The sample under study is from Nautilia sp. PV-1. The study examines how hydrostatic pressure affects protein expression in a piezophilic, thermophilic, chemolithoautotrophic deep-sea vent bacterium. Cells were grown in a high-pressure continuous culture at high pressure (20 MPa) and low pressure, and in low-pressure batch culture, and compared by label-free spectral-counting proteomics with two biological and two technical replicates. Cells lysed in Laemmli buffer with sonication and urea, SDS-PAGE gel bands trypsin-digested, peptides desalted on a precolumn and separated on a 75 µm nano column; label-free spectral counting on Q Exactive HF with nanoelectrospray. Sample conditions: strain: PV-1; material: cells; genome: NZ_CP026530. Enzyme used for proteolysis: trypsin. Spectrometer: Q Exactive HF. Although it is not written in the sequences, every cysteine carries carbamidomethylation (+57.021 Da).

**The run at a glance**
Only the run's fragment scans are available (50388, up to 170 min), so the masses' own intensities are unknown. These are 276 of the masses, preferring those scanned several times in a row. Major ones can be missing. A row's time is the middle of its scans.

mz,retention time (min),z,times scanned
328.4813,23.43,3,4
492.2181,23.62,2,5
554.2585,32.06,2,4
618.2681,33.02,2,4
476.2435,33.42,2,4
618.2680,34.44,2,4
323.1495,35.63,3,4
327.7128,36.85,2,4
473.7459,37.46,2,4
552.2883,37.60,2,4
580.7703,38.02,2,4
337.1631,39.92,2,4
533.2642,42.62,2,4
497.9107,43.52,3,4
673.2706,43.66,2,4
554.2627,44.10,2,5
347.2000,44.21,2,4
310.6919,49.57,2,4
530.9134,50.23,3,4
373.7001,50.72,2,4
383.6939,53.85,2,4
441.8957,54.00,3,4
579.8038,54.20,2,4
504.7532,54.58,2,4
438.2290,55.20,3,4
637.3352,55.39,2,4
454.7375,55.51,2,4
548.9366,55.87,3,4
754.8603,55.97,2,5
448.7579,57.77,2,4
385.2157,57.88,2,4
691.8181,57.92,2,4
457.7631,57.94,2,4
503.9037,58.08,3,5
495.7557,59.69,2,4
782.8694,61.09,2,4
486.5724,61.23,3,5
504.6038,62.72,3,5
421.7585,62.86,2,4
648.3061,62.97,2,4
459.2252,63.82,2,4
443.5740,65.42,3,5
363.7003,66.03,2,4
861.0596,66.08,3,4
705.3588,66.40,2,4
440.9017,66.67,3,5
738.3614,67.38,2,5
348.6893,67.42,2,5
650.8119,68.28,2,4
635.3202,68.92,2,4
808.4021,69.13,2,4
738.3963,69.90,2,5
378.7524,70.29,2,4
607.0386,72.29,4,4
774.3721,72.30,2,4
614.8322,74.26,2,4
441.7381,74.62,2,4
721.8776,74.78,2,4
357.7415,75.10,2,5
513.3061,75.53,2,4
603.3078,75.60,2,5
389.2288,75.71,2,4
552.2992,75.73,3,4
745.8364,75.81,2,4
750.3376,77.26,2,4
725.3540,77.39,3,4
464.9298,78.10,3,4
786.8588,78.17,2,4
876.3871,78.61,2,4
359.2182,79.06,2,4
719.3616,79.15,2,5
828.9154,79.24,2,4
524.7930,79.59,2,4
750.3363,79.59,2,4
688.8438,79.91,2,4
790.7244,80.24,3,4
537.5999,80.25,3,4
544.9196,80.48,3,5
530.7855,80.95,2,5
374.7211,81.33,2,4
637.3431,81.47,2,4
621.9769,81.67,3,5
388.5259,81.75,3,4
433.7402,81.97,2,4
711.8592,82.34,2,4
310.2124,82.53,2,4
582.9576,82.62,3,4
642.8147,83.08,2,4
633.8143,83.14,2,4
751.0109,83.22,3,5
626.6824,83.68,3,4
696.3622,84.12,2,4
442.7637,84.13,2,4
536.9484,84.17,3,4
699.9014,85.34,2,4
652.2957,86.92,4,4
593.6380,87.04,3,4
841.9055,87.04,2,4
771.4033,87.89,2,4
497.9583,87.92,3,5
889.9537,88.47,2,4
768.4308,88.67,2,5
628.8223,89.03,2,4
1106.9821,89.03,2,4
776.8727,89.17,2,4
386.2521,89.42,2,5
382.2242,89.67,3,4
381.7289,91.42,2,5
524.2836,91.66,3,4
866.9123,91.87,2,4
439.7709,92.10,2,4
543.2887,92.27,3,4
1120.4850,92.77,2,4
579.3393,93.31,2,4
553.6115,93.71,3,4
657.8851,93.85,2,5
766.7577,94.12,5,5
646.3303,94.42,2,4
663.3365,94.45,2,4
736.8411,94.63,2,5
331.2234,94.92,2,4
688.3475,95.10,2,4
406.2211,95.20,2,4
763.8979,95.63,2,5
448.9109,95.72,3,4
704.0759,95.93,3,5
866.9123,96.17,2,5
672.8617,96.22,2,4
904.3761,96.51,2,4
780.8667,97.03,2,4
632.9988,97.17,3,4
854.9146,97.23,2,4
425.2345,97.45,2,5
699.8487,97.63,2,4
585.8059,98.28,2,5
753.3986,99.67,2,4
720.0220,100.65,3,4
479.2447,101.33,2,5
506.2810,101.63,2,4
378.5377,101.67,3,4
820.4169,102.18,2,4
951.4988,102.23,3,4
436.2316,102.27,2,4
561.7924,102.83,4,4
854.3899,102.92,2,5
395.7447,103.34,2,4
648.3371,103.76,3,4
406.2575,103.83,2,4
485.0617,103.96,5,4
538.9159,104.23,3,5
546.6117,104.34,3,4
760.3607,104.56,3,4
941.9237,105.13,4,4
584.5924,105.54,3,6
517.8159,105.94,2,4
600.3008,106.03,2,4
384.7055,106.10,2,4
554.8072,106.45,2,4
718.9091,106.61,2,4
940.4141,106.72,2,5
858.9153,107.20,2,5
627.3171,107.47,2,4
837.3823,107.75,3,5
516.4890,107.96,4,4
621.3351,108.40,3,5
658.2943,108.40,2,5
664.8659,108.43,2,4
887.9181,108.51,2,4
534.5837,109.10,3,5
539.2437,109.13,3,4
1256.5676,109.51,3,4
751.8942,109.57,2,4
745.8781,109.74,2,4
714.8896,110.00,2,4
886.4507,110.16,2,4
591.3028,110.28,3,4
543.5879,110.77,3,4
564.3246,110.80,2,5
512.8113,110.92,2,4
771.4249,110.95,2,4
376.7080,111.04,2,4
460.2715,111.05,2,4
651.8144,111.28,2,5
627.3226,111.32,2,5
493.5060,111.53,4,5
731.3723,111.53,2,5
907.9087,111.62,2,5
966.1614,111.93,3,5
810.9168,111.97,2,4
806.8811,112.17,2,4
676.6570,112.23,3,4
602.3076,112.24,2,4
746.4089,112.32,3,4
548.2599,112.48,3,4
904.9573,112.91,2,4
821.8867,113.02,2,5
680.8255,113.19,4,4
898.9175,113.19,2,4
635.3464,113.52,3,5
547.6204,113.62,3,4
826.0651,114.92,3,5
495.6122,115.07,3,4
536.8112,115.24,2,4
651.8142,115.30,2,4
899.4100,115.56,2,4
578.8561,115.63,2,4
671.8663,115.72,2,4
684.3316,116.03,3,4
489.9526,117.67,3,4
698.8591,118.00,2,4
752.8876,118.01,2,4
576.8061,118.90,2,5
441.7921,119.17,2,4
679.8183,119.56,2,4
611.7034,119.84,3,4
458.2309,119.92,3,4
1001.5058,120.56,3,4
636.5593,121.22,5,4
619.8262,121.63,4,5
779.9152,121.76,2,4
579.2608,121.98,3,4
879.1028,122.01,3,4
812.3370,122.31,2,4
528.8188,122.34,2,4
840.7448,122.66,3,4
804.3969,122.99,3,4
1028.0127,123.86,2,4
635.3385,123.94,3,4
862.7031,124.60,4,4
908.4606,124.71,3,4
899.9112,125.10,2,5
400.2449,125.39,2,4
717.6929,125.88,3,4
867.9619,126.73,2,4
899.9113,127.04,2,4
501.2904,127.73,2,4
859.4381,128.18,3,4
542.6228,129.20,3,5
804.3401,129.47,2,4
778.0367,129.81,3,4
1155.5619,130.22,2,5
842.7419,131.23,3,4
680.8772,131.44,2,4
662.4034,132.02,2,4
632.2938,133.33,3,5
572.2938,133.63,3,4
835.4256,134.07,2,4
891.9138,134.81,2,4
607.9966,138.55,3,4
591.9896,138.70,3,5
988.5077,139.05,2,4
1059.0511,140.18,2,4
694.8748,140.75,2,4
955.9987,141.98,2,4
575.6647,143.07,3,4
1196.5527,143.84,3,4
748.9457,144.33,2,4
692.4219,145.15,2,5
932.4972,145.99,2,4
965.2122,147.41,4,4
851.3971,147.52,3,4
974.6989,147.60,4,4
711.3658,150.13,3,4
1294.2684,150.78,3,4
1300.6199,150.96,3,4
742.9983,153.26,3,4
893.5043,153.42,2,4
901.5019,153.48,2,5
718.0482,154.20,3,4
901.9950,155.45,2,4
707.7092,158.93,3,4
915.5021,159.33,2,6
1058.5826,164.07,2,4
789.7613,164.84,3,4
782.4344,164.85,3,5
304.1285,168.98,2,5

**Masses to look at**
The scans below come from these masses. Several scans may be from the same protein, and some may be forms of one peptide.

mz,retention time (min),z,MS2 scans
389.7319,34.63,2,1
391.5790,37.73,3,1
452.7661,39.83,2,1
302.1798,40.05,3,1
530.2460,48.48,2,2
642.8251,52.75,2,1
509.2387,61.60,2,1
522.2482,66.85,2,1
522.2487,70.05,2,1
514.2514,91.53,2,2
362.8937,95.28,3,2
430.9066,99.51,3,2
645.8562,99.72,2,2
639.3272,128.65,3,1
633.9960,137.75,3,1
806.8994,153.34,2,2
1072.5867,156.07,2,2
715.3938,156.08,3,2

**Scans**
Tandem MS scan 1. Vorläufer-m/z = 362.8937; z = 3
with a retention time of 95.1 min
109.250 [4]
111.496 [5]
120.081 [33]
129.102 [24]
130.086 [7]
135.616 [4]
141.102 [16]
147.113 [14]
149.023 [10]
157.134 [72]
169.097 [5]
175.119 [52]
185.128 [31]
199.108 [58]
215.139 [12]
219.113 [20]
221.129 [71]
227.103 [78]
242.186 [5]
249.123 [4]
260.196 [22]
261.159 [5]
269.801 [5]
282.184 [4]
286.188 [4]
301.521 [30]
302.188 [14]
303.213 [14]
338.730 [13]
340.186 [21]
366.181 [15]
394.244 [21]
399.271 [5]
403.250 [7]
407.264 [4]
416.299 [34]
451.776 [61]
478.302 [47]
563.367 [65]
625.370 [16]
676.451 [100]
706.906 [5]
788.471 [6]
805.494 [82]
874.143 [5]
Leading candidate: IAPELFLKR
Chance of being right: 99%
Ions assigned: y5 (676.451), y6 (805.494), internal-PE (227.103), a2 (157.134), y4 (563.367), y7^2+ (451.776), internal-PE-CO (199.108), y1 (175.119), y3 (416.299), imm(F) (120.081), b2 (185.128), y7^3+ (301.521), internal-PEL (340.186), y6-H2O^2+ (394.244), internal-AP-CO (141.102), y2 (303.213), y5^2+ (338.730), y6^2+ (403.250), y6-NH3 (788.471), internal-LK (242.186), internal-AP (169.097), y3-NH3 (399.271), internal-LF (261.159), y2-NH3 (286.188), b3 (282.184)

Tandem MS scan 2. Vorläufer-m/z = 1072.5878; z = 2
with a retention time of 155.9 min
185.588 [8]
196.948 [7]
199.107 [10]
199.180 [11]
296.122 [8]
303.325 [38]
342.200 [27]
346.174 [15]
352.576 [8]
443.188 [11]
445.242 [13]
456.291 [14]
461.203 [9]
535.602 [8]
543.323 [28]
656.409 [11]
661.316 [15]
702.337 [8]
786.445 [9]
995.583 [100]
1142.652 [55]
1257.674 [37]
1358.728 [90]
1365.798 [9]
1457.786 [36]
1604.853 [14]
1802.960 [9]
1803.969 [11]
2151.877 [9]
Leading candidate: LIDPTFVTDFPIEISPLAR
Chance of being right: 99%
Ions assigned: y9 (995.583), y12 (1358.728), y10 (1142.652), y11 (1257.674), y13 (1457.786), y5 (543.323), b3 (342.200), internal-PTF (346.174), internal-PTFVTD (661.316), y14 (1604.853), y4 (456.291), internal-PTFV (445.242), y16 isotope (1803.969), a2 (199.180), y6 (656.409), internal-PT (199.107), b7 (786.445), y16 (1802.960), internal-DPTF (461.203)

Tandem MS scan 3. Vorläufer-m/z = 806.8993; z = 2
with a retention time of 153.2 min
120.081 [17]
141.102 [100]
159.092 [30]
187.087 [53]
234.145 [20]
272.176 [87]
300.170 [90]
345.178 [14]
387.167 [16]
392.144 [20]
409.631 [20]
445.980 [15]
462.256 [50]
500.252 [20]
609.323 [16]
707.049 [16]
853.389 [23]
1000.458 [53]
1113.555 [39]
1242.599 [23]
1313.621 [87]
Leading candidate: LWAELFDEFVESK
Chance of being right: 99%
Ions assigned: b2 (300.170), a2 (272.176), y11 (1313.621), y8 (1000.458), y4 (462.256), y9 (1113.555), imm(W) (159.092), y7 (853.389), y10 (1242.599), b4 (500.252), internal-FDE (392.144), y2 (234.145), imm(F) (120.081), internal-WAE (387.167), y5 (609.323), y3-H2O (345.178)

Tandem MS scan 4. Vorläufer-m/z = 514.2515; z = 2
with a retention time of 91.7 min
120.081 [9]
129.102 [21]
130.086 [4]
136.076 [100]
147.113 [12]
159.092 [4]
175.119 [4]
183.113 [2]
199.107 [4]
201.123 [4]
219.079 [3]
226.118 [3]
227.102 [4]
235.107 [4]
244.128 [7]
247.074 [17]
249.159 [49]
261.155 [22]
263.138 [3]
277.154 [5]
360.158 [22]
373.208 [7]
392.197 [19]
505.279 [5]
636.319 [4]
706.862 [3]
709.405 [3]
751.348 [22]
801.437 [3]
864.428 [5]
Leading candidate: YLDMIMNK
Chance of being right: 99%
Ions assigned: imm(Y) (136.076), a2 (249.159), internal-LDM (360.158), y6 (751.348), y2 (261.155), y1-H2O (129.102), y3 (392.197), internal-DM (247.074), y1 (147.113), y2-NH3 (244.128), y7 (864.428), b2 (277.154), y4 (505.279), y1-NH3 (130.086), internal-DM-CO (219.079)

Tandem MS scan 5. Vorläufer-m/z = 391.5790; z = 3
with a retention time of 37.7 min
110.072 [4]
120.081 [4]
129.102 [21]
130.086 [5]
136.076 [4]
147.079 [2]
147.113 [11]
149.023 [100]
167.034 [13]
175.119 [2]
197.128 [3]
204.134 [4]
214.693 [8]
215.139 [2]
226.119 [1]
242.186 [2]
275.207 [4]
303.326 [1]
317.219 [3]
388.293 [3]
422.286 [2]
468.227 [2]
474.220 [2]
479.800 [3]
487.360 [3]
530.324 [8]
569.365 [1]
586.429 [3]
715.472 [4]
Leading candidate: IESKVLVSIGK
Chance of being right: 95%
Ions assigned: y1-H2O (129.102), y1 (147.113), y10^2+ (530.324), y1-NH3 (130.086), y7 (715.472), y2 (204.134), y3 (317.219), y8^2+ (422.286), a2 (215.139)

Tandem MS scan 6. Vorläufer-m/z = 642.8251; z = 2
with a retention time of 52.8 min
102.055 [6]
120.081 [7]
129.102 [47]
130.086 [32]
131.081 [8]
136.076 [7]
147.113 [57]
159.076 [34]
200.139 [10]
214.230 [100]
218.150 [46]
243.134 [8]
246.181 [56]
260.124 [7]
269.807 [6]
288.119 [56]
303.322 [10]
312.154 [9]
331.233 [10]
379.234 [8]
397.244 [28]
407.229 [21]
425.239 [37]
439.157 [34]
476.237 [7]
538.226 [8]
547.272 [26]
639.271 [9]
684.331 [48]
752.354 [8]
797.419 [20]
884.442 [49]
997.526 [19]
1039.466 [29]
Leading candidate: TGELSIHADDVK
Chance of being right: 99%
Ions assigned: y1 (147.113), b3 (288.119), y2 (246.181), y8 (884.442), y6 (684.331), y1-H2O (129.102), b2 (159.076), internal-HADD (439.157), y1-NH3 (130.086), b10 (1039.466), y5 (547.272), y7 (797.419), y9 (997.526), internal-EL (243.134), a2 (131.081), y4 (476.237), a3 (260.124), imm(E) (102.055)

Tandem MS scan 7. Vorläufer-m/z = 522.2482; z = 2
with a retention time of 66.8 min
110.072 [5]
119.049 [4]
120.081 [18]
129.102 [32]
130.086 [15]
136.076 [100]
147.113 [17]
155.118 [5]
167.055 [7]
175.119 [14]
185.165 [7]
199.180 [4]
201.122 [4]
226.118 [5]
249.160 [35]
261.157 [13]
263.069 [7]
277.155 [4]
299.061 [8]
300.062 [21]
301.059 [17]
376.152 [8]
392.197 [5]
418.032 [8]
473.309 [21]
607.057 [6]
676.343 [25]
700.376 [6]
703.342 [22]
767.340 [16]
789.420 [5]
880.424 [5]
Compared with scan 4, the neutral mass is about 15.99 Da heavier. Recurring here: scan 4's b2, y1, y2 and y3. Shifted by that mass: scan 4's y6 to 767.340, y7 to 880.424.
Leading candidate: YLDM[+15.9949]IMNK
Chance of being right: 95%
Ions assigned: imm(Y) (136.076), a2 (249.160), y1-H2O (129.102), y6-CH4SO (703.342), y1 (147.113), y6 (767.340), y1-NH3 (130.086), y2 (261.157), internal-LDM[+15.9949] (376.152), internal-DM[+15.9949] (263.069), y7 (880.424), y3 (392.197), b2 (277.155)

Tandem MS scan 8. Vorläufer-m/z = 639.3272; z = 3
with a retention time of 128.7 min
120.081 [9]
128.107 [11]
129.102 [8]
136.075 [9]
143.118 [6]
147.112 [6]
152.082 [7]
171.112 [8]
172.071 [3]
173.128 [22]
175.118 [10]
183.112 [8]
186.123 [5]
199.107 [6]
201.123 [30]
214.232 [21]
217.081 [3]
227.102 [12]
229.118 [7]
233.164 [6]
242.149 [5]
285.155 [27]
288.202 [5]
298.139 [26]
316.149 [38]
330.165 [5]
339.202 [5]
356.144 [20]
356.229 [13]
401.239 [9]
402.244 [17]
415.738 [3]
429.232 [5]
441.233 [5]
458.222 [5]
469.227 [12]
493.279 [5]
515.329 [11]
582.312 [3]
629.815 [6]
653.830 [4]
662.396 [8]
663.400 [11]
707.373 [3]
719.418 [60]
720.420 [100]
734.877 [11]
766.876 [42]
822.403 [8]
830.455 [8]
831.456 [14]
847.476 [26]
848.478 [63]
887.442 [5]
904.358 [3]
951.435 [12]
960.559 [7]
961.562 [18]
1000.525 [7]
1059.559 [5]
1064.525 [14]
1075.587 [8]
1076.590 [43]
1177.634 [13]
Leading candidate: IGNVPEEILEDVN[+0.9840]AM[+15.9949]KK
Chance of being right: 98%
Ions assigned: y13^2+ (766.876), b3 (285.155), y9 (1064.525), y8 (951.435), y13-CH4SO^2+ (734.877), y7 (822.403), b2 (171.112), y1-H2O (129.102), y9-CH4SO (1000.525), y1 (147.112), a2 (143.118), y4 (493.279), y8-CH4SO (887.442), y11^2+ (653.830), y6 (707.373)

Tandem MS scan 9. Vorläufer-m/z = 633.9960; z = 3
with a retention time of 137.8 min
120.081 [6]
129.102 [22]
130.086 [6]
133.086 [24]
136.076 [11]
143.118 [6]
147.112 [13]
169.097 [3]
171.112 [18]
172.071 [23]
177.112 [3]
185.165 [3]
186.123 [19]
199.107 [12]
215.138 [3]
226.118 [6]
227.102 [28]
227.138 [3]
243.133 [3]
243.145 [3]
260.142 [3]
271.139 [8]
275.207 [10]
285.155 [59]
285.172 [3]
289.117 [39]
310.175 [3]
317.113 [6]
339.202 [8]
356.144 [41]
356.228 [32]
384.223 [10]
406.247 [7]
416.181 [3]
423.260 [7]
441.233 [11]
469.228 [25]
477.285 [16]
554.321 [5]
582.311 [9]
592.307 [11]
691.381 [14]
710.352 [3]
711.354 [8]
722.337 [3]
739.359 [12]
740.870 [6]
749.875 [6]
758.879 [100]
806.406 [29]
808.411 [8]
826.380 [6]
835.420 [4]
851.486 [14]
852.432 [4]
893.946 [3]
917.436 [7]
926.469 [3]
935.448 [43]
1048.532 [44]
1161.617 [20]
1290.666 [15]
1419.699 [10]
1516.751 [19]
Relative to scan 8, this peptide measures about 15.99 Da lighter. Recurring here: that scan's b2, b3 and y1. Shifted by that mass: that scan's y4 to 477.285, y6 to 691.381, y7 to 806.406, y8 to 935.448, y9 to 1048.532.
Leading candidate: IGNVPEEILEDVN[+0.9840]AMKK
Chance of being right: 99%
Ions assigned: y13^2+ (758.879), b3 (285.155), y9 (1048.532), y8 (935.448), internal-PEE (356.144), a4 (356.228), y7 (806.406), internal-PE (227.102), internal-PEEI (469.228), internal-GN (172.071), y1-H2O (129.102), y10 (1161.617), y13 (1516.751), b2 (171.112), y4 (477.285), y11 (1290.666), y6 (691.381), y1 (147.112), b7 (739.359), internal-PE-CO (199.107), y5 (592.307), y2 (275.207), b4 (384.223), y12 (1419.699), internal-PEEIL (582.311), y14^2+ (808.411), internal-PEEILE (711.354), internal-GNV (271.139), y3 (406.247), y8-H2O (917.436), y1-NH3 (130.086), y13-H2O^2+ (749.875), a2 (143.118), b8-NH3 (835.420), internal-EI-CO (215.138), internal-MK (260.142), b7-NH3 (722.337), internal-EI (243.133), y16^2+ (893.946), y12^2+ (710.352)

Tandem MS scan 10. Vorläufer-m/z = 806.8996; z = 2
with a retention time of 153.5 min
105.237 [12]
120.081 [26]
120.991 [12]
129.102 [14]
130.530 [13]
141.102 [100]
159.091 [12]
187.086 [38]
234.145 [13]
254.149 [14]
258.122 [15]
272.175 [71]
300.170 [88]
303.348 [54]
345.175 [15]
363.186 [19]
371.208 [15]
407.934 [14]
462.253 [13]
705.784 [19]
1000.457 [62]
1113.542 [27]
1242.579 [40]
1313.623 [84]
Same precursor as scan 3 and at about the same time. Recurring here: that scan's b2, y2, y4, y8, y9, y10 and y11.
Leading candidate: LWAELFDEFVESK
Chance of being right: 99%
Ions assigned: b2 (300.170), y11 (1313.623), a2 (272.175), y8 (1000.457), y10 (1242.579), y9 (1113.542), imm(F) (120.081), y3 (363.186), y3-H2O (345.175), internal-WA (258.122), b3 (371.208), y1-H2O (129.102), y4 (462.253), y2 (234.145), imm(W) (159.091)

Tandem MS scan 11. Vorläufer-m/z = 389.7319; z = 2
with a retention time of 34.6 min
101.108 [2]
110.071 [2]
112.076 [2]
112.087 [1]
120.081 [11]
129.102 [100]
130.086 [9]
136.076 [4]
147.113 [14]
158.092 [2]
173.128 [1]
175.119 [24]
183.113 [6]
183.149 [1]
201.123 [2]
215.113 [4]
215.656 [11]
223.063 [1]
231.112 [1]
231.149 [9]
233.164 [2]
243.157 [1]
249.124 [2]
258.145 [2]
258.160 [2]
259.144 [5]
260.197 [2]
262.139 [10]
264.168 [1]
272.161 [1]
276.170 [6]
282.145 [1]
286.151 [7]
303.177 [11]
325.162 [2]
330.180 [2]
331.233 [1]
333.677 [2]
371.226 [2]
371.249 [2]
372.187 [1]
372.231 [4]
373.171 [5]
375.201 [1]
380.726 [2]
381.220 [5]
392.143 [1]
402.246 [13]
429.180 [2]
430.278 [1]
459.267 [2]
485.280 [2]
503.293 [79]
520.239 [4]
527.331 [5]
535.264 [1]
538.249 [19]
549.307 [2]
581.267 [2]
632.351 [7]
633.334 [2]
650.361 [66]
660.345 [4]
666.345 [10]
Leading candidate: KFTVAGR
Chance of being right: 99%
Ions assigned: y5 (503.293), y6 (650.361), y1 (175.119), y4 (402.246), y3 (303.177), imm(F) (120.081), y6-H2O (632.351), y3-NH3 (286.151), internal-TV-H2O (183.113), b2 (276.170), b2-NH3 (259.144), p-NH3^2+ (381.220), y2-NH3 (215.113), y1-NH3 (158.092), internal-TV (201.123), b2-H2O (258.160), y5-H2O (485.280), a1 (101.108), y6-NH3 (633.334), p-H2O^2+ (380.726), internal-FT (249.124), internal-TV-CO (173.128), internal-TVA (272.161), internal-FT-H2O (231.112), imm(R-NH3) (112.087)

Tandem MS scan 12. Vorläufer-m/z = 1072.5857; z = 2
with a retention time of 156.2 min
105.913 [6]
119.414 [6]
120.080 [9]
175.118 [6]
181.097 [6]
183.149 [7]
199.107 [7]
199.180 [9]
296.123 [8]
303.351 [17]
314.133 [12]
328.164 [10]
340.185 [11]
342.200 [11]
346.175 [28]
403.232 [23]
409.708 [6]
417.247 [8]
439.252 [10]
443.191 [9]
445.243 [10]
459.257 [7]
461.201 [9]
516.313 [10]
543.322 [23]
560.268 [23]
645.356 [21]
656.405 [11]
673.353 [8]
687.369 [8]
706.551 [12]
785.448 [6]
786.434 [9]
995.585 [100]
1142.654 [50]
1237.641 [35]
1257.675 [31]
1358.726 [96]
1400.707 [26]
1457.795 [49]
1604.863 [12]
Same precursor as scan 2 and at about the same time. The peaks in common include scan 2's y5, y6, y9, y10, y11, y12, y13 and y14.
Leading candidate: LIDPTFVTDFPIEISPLAR
Chance of being right: 99%
Ions assigned: y9 (995.585), y12 (1358.726), y10 (1142.654), y13 (1457.795), y11 (1257.675), internal-PTF (346.175), y5 (543.322), y14 (1604.863), internal-DPT (314.133), b3 (342.200), y6 (656.405), internal-PIE (340.185), internal-PTF-H2O (328.164), internal-PTFV (445.243), b4 (439.252), a2 (199.180), b7 (786.434), internal-DPTF (461.201), imm(F) (120.080), internal-DPT-H2O (296.123), b6 (687.369), internal-PT (199.107), y7 (785.448), y1 (175.118), internal-PT-H2O (181.097)

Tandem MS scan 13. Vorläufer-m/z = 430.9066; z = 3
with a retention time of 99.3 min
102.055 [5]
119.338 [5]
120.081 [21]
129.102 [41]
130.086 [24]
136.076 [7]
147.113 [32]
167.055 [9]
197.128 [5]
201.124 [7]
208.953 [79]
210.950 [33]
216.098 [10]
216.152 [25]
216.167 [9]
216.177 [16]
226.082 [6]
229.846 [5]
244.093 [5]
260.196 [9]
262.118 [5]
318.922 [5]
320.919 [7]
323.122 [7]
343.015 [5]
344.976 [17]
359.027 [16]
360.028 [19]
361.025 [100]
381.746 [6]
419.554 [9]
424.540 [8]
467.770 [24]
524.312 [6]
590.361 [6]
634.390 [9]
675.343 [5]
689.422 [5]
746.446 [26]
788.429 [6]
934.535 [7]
Leading candidate: NELGDKFNLLK
Chance of being right: 99%
Ions assigned: y1-H2O (129.102), y1 (147.113), y8^2+ (467.770), y1-NH3 (130.086), imm(F) (120.081), a2 (216.098), y2 (260.196), y5 (634.390), y8 (934.535), b2-H2O (226.082), y9^2+ (524.312), y6^2+ (381.746), imm(E) (102.055), b2 (244.093)

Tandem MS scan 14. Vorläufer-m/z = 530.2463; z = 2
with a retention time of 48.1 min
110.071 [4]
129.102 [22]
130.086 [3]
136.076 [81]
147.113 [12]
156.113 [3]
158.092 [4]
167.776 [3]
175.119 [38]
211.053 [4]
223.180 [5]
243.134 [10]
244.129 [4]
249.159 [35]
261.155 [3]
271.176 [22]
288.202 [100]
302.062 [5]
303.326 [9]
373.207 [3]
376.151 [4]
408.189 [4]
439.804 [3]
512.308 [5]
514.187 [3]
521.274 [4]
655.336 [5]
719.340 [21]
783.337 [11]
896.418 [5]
Against scan 7, the neutral mass is about 16.00 Da heavier. Recurring here: scan 7's y1 and y2. Moved by the same mass: that scan's y3 to 408.189, y6 to 783.337, y7 to 896.418.
Leading candidate: YLDM[+15.9949]IM[+15.9949]NK
Chance of being right: 99%
Ions assigned: imm(Y) (136.076), a2 (249.159), y1-H2O (129.102), y6-CH4SO (719.340), y1 (147.113), y6 (783.337), y7 (896.418), y3 (408.189), y4 (521.274), internal-LDM[+15.9949] (376.151), y2-NH3 (244.129), y1-NH3 (130.086), y2 (261.155)

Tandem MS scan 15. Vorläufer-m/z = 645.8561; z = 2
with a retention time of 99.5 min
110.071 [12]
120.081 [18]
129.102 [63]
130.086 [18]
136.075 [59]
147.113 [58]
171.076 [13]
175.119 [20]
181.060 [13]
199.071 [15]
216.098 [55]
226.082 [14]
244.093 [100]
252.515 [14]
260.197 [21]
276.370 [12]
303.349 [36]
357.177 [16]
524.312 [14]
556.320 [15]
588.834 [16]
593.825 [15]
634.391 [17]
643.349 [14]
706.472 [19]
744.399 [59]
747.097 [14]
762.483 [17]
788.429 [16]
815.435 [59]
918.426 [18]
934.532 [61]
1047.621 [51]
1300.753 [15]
The same neutral mass as scan 13, at another charge and at about the same time. The peaks in common include scan 13's b2, y1, y2, y5, y8 and y9^2+.
Leading candidate: NELGDKFNLLK
Chance of being right: 99%
Ions assigned: b2 (244.093), y1-H2O (129.102), y8 (934.532), y1 (147.113), a2 (216.098), y9 (1047.621), y2 (260.197), b8 (918.426), y1-NH3 (130.086), imm(F) (120.081), y5 (634.391), y6 (762.483), y10^2+ (588.834), b3 (357.177), y9^2+ (524.312), b2-H2O (226.082)

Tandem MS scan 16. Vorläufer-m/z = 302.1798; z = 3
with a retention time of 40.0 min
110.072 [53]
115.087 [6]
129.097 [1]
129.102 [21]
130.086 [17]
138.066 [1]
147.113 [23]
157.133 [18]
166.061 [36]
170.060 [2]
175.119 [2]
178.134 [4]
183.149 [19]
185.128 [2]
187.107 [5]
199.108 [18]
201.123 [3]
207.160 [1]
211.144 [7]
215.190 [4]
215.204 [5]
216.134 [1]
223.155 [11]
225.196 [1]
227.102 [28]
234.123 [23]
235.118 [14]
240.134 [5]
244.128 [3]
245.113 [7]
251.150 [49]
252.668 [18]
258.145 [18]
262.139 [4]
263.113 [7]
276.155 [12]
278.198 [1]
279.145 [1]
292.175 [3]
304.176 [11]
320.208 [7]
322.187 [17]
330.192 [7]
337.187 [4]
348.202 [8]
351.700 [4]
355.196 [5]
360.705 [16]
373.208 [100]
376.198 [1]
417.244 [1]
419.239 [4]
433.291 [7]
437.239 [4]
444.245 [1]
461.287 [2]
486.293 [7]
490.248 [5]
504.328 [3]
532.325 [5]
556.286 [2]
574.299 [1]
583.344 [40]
Leading candidate: AIHPLPEK
Chance of being right: 99%
Ions assigned: y3 (373.208), imm(H) (110.072), internal-IH (251.150), y5 (583.344), internal-PE (227.102), y1 (147.113), y1-H2O (129.102), internal-PL-CO (183.149), internal-PE-CO (199.108), y2-H2O (258.145), a2 (157.133), y1-NH3 (130.086), b3 (322.187), y6^2+ (360.705), internal-HP (235.118), y2 (276.155), internal-IH-CO (223.155), b3-H2O (304.176), internal-IHP (348.202), internal-PL (211.144), y4 (486.293), y3^2+ (187.107), y3-H2O (355.196), b5 (532.325), b4 (419.239), y6-H2O^2+ (351.700), internal-PLPE (437.239), a5 (504.328), y5^2+ (292.175), internal-IHPL (461.287), b2 (185.128), y7^2+ (417.244)

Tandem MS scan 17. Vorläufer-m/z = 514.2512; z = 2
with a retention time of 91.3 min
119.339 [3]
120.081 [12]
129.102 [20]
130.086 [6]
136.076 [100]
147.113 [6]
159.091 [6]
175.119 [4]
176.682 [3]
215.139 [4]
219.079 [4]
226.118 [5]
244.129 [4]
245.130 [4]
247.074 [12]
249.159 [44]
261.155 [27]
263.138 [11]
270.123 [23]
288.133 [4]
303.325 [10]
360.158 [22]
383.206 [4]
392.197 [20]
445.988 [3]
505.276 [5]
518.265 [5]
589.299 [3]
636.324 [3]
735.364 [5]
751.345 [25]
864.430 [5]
Same precursor as scan 4 and at about the same time. Recurring here: scan 4's y1, y2, y3, y4, y6 and y7.
Leading candidate: YLDMIMNK
Chance of being right: 99%
Ions assigned: imm(Y) (136.076), a2 (249.159), y2 (261.155), y6 (751.345), internal-LDM (360.158), y3 (392.197), y1-H2O (129.102), internal-DM (247.074), y1-NH3 (130.086), y1 (147.113), y4 (505.276), y7 (864.430), internal-MI (245.130), y2-NH3 (244.129), internal-DM-CO (219.079), y5 (636.324)

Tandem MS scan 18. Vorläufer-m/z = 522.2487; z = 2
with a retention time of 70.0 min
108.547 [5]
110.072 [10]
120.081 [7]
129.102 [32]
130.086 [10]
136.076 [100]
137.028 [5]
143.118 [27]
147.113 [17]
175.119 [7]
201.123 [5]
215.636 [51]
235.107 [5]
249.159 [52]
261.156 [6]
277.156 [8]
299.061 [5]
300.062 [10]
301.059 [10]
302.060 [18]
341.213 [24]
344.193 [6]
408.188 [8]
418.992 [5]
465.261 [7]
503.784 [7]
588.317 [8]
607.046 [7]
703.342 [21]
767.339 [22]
Same precursor as scan 7, but 3 min later. A modification may sit on another residue here, which would move the fragments between the two sites. Shared peaks include scan 7's b2, y1, y2 and y6.
Leading candidate: YLDMIM[+15.9949]NK
Chance of being right: 75%
Close rivals: YLDM[+15.9949]IMNK - 20%
The doubt is over which residue is modified.
Ions assigned under the best match: imm(Y) (136.076), a2 (249.159), y1-H2O (129.102), y6 (767.339), y6-CH4SO (703.342), y1 (147.113), y1-NH3 (130.086), y3 (408.188), b2 (277.156), y5-CH4SO (588.317), y3-CH4SO (344.193), y2 (261.156)

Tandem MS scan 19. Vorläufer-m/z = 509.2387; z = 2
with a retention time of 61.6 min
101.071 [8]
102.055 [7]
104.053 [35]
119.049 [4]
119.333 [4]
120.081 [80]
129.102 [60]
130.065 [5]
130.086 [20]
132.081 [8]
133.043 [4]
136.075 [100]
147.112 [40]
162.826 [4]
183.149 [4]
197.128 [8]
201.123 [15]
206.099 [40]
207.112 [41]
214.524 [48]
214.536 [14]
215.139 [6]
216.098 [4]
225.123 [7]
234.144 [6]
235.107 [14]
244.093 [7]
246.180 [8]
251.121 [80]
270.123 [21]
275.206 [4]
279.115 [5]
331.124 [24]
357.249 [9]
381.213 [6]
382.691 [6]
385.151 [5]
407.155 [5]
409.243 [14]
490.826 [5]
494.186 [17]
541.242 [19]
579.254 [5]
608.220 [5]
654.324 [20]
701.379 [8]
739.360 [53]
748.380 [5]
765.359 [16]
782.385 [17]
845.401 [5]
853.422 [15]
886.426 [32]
Leading candidate: MFSNEYVK
Chance of being right: 80%
Ions assigned: imm(Y) (136.075), imm(F) (120.081), a2 (251.121), y1-H2O (129.102), y6 (739.360), internal-FS-CO (207.112), y1 (147.112), imm(M) (104.053), y7 (886.426), internal-SNE (331.124), y1-NH3 (130.086), internal-SNEY (494.186), internal-FS (235.107), y3 (409.243), y2 (246.180), imm(E) (102.055), internal-NE (244.093), internal-NEY (407.155), b2 (279.115), internal-NE-CO (216.098)

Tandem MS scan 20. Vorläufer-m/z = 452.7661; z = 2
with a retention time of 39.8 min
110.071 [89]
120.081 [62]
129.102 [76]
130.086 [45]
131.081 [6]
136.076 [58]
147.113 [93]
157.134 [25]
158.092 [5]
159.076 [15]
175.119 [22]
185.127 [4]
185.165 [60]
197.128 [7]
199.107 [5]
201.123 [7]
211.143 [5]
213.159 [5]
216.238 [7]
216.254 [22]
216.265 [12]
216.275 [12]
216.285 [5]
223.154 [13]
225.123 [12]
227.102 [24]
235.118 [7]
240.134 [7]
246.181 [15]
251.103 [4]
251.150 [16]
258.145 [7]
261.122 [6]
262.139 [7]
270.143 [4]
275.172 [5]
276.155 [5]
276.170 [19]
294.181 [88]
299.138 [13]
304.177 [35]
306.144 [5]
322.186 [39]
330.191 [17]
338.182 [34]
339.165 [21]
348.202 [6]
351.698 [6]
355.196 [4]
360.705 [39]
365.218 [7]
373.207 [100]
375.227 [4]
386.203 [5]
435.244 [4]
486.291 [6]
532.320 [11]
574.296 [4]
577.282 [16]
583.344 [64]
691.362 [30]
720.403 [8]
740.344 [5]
Same neutral mass as scan 16, at another charge and at about the same time. Recurring here: that scan's b3, b5, y1, y2, y3, y4, y5 and y6^2+.
Leading candidate: AIHPLPEK
Chance of being right: 99%
Ions assigned: y3 (373.207), y1 (147.113), imm(H) (110.071), y1-H2O (129.102), y5 (583.344), y1-NH3 (130.086), b3 (322.186), y6^2+ (360.705), b3-H2O (304.177), a2 (157.134), internal-PE (227.102), internal-IH (251.150), internal-IH-CO (223.154), b5 (532.320), y6 (720.403), y2-H2O (258.145), internal-HP (235.118), y4 (486.291), internal-IHP (348.202), y6-H2O^2+ (351.698), internal-PL (211.143), internal-PE-CO (199.107), y2 (276.155), y3-H2O (355.196), b2 (185.127)

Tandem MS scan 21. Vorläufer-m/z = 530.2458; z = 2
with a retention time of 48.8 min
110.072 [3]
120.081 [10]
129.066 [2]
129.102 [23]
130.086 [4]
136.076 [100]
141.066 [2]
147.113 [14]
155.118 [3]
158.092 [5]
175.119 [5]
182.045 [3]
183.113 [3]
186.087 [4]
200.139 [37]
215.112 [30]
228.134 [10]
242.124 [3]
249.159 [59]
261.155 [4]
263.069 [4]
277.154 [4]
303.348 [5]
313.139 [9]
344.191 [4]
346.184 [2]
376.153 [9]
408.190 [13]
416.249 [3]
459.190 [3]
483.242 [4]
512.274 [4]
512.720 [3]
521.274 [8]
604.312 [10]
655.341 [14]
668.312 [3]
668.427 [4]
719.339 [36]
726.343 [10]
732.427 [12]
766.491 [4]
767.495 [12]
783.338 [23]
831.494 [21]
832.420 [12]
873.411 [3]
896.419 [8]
The same precursor as scan 14. Recurring here: scan 14's y1, y2, y3, y4, y6 and y7.
Leading candidate: YLDM[+15.9949]IM[+15.9949]NK
Chance of being right: 99%
Ions assigned: imm(Y) (136.076), a2 (249.159), y6-CH4SO (719.339), y1-H2O (129.102), y6 (783.338), y1 (147.113), y3 (408.190), y7-CH4SO (832.420), y5-CH4SO (604.312), internal-LDM[+15.9949] (376.153), y4 (521.274), y7 (896.419), y3-CH4SO (344.191), y2 (261.155), internal-DM[+15.9949] (263.069), y1-NH3 (130.086), b2 (277.154), y5 (668.312)

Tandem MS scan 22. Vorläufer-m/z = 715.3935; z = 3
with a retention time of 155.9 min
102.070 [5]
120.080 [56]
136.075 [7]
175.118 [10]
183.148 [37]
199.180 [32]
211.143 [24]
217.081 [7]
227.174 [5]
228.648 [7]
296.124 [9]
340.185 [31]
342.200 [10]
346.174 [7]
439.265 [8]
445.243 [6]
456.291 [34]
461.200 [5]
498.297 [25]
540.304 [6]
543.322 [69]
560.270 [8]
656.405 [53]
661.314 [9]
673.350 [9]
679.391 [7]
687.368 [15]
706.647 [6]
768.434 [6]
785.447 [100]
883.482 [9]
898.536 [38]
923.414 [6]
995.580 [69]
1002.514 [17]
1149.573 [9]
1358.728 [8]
The same neutral mass as scan 12, at another charge and at about the same time. Recurring here: scan 12's b3, b6, y1, y5, y6, y7, y9 and y12.
Leading candidate: LIDPTFVTDFPIEISPLAR
Chance of being right: 99%
Ions assigned: y7 (785.447), y5 (543.322), y9 (995.580), imm(F) (120.080), y6 (656.405), y8 (898.536), internal-PI-CO (183.148), y4 (456.291), a2 (199.180), internal-PIE (340.185), y9^2+ (498.297), internal-PI (211.143), b9 (1002.514), b6 (687.368), b3 (342.200), y1 (175.118), internal-PTFVTD (661.314), b10 (1149.573), y4-NH3 (439.265), y12 (1358.728), internal-PTF (346.174), y4^2+ (228.648), internal-TD (217.081), b5 (540.304), internal-PTFV (445.243), b7-H2O (768.434), b2 (227.174), internal-DPTF (461.200)

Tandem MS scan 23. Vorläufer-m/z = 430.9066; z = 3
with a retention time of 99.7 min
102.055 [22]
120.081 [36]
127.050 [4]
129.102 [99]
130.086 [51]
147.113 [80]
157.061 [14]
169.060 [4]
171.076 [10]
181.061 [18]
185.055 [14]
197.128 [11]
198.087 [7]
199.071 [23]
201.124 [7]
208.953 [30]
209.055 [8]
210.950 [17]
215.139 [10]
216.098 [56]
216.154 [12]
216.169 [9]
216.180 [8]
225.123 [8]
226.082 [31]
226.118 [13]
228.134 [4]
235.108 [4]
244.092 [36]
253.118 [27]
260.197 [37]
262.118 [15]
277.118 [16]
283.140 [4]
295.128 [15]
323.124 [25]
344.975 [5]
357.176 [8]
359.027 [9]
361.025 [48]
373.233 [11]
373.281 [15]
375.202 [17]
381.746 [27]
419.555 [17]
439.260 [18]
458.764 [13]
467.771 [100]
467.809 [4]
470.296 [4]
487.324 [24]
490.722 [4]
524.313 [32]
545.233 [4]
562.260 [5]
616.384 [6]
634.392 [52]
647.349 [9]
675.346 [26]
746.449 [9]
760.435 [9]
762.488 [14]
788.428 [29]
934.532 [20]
Same precursor as scan 13 and at about the same time. The peaks in common include scan 13's b2, y1, y2, y5, y6^2+, y8, y8^2+ and y9^2+.
Leading candidate: NELGDKFNLLK
Chance of being right: 99%
Ions assigned: y8^2+ (467.771), y1-H2O (129.102), y1 (147.113), a2 (216.098), y5 (634.392), y1-NH3 (130.086), y2 (260.197), b2 (244.092), imm(F) (120.081), y9^2+ (524.313), b2-H2O (226.082), y6^2+ (381.746), y4 (487.324), imm(E) (102.055), y8 (934.532), y7^2+ (439.260), internal-FNL (375.202), internal-FN (262.118), y3 (373.281), y6 (762.488), y8-H2O^2+ (458.764), y6-NH3^2+ (373.233), b3 (357.176), internal-NL (228.134), y4-NH3 (470.296)

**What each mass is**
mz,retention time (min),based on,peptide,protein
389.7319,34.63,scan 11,KFTVAGR,lysS
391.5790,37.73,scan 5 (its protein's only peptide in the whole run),IESKVLVSIGK,Integral membrane protein CcmA involved in cell shape determination (B9L6D6) (rests on one peptide)
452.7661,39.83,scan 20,AIHPLPEK,lysS
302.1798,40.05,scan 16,AIHPLPEK,lysS
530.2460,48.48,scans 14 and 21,YLDM[+15.9949]IM[+15.9949]NK,lysS
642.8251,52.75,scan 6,TGELSIHADDVK,lysS
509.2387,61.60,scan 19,MFSNEYVK (uncertain),"lysS, if the peptide is right"
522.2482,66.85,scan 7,YLDM[+15.9949]IMNK,lysS
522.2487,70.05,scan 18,YLDMIM[+15.9949]NK (site uncertain),lysS
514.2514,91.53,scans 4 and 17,YLDMIMNK,lysS
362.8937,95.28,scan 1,IAPELFLKR,lysS
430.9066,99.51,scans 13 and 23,NELGDKFNLLK,lysS
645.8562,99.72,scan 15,NELGDKFNLLK,lysS
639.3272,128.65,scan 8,IGNVPEEILEDVN[+0.9840]AM[+15.9949]KK,lysS
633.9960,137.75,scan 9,IGNVPEEILEDVN[+0.9840]AMKK,lysS
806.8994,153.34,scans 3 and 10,LWAELFDEFVESK,lysS
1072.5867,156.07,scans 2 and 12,LIDPTFVTDFPIEISPLAR,lysS
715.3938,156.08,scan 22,LIDPTFVTDFPIEISPLAR,lysS

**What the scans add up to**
- Scans 1, 2, 3, 4, 6, 7, 8, 9, 10, 11, 12, 13, 14, 15, 16, 17, 18, 20, 21, 22 and 23: 9 peptides of Lysine--tRNA ligase (lysS, B9L9J2, Nautilia profundicola). These scans cover residues 57-63, 92-102, 122-133, 138-145, 160-167, 227-235, 324-340 and 359-390 of its 502 residues. Scan 19 may belong here too.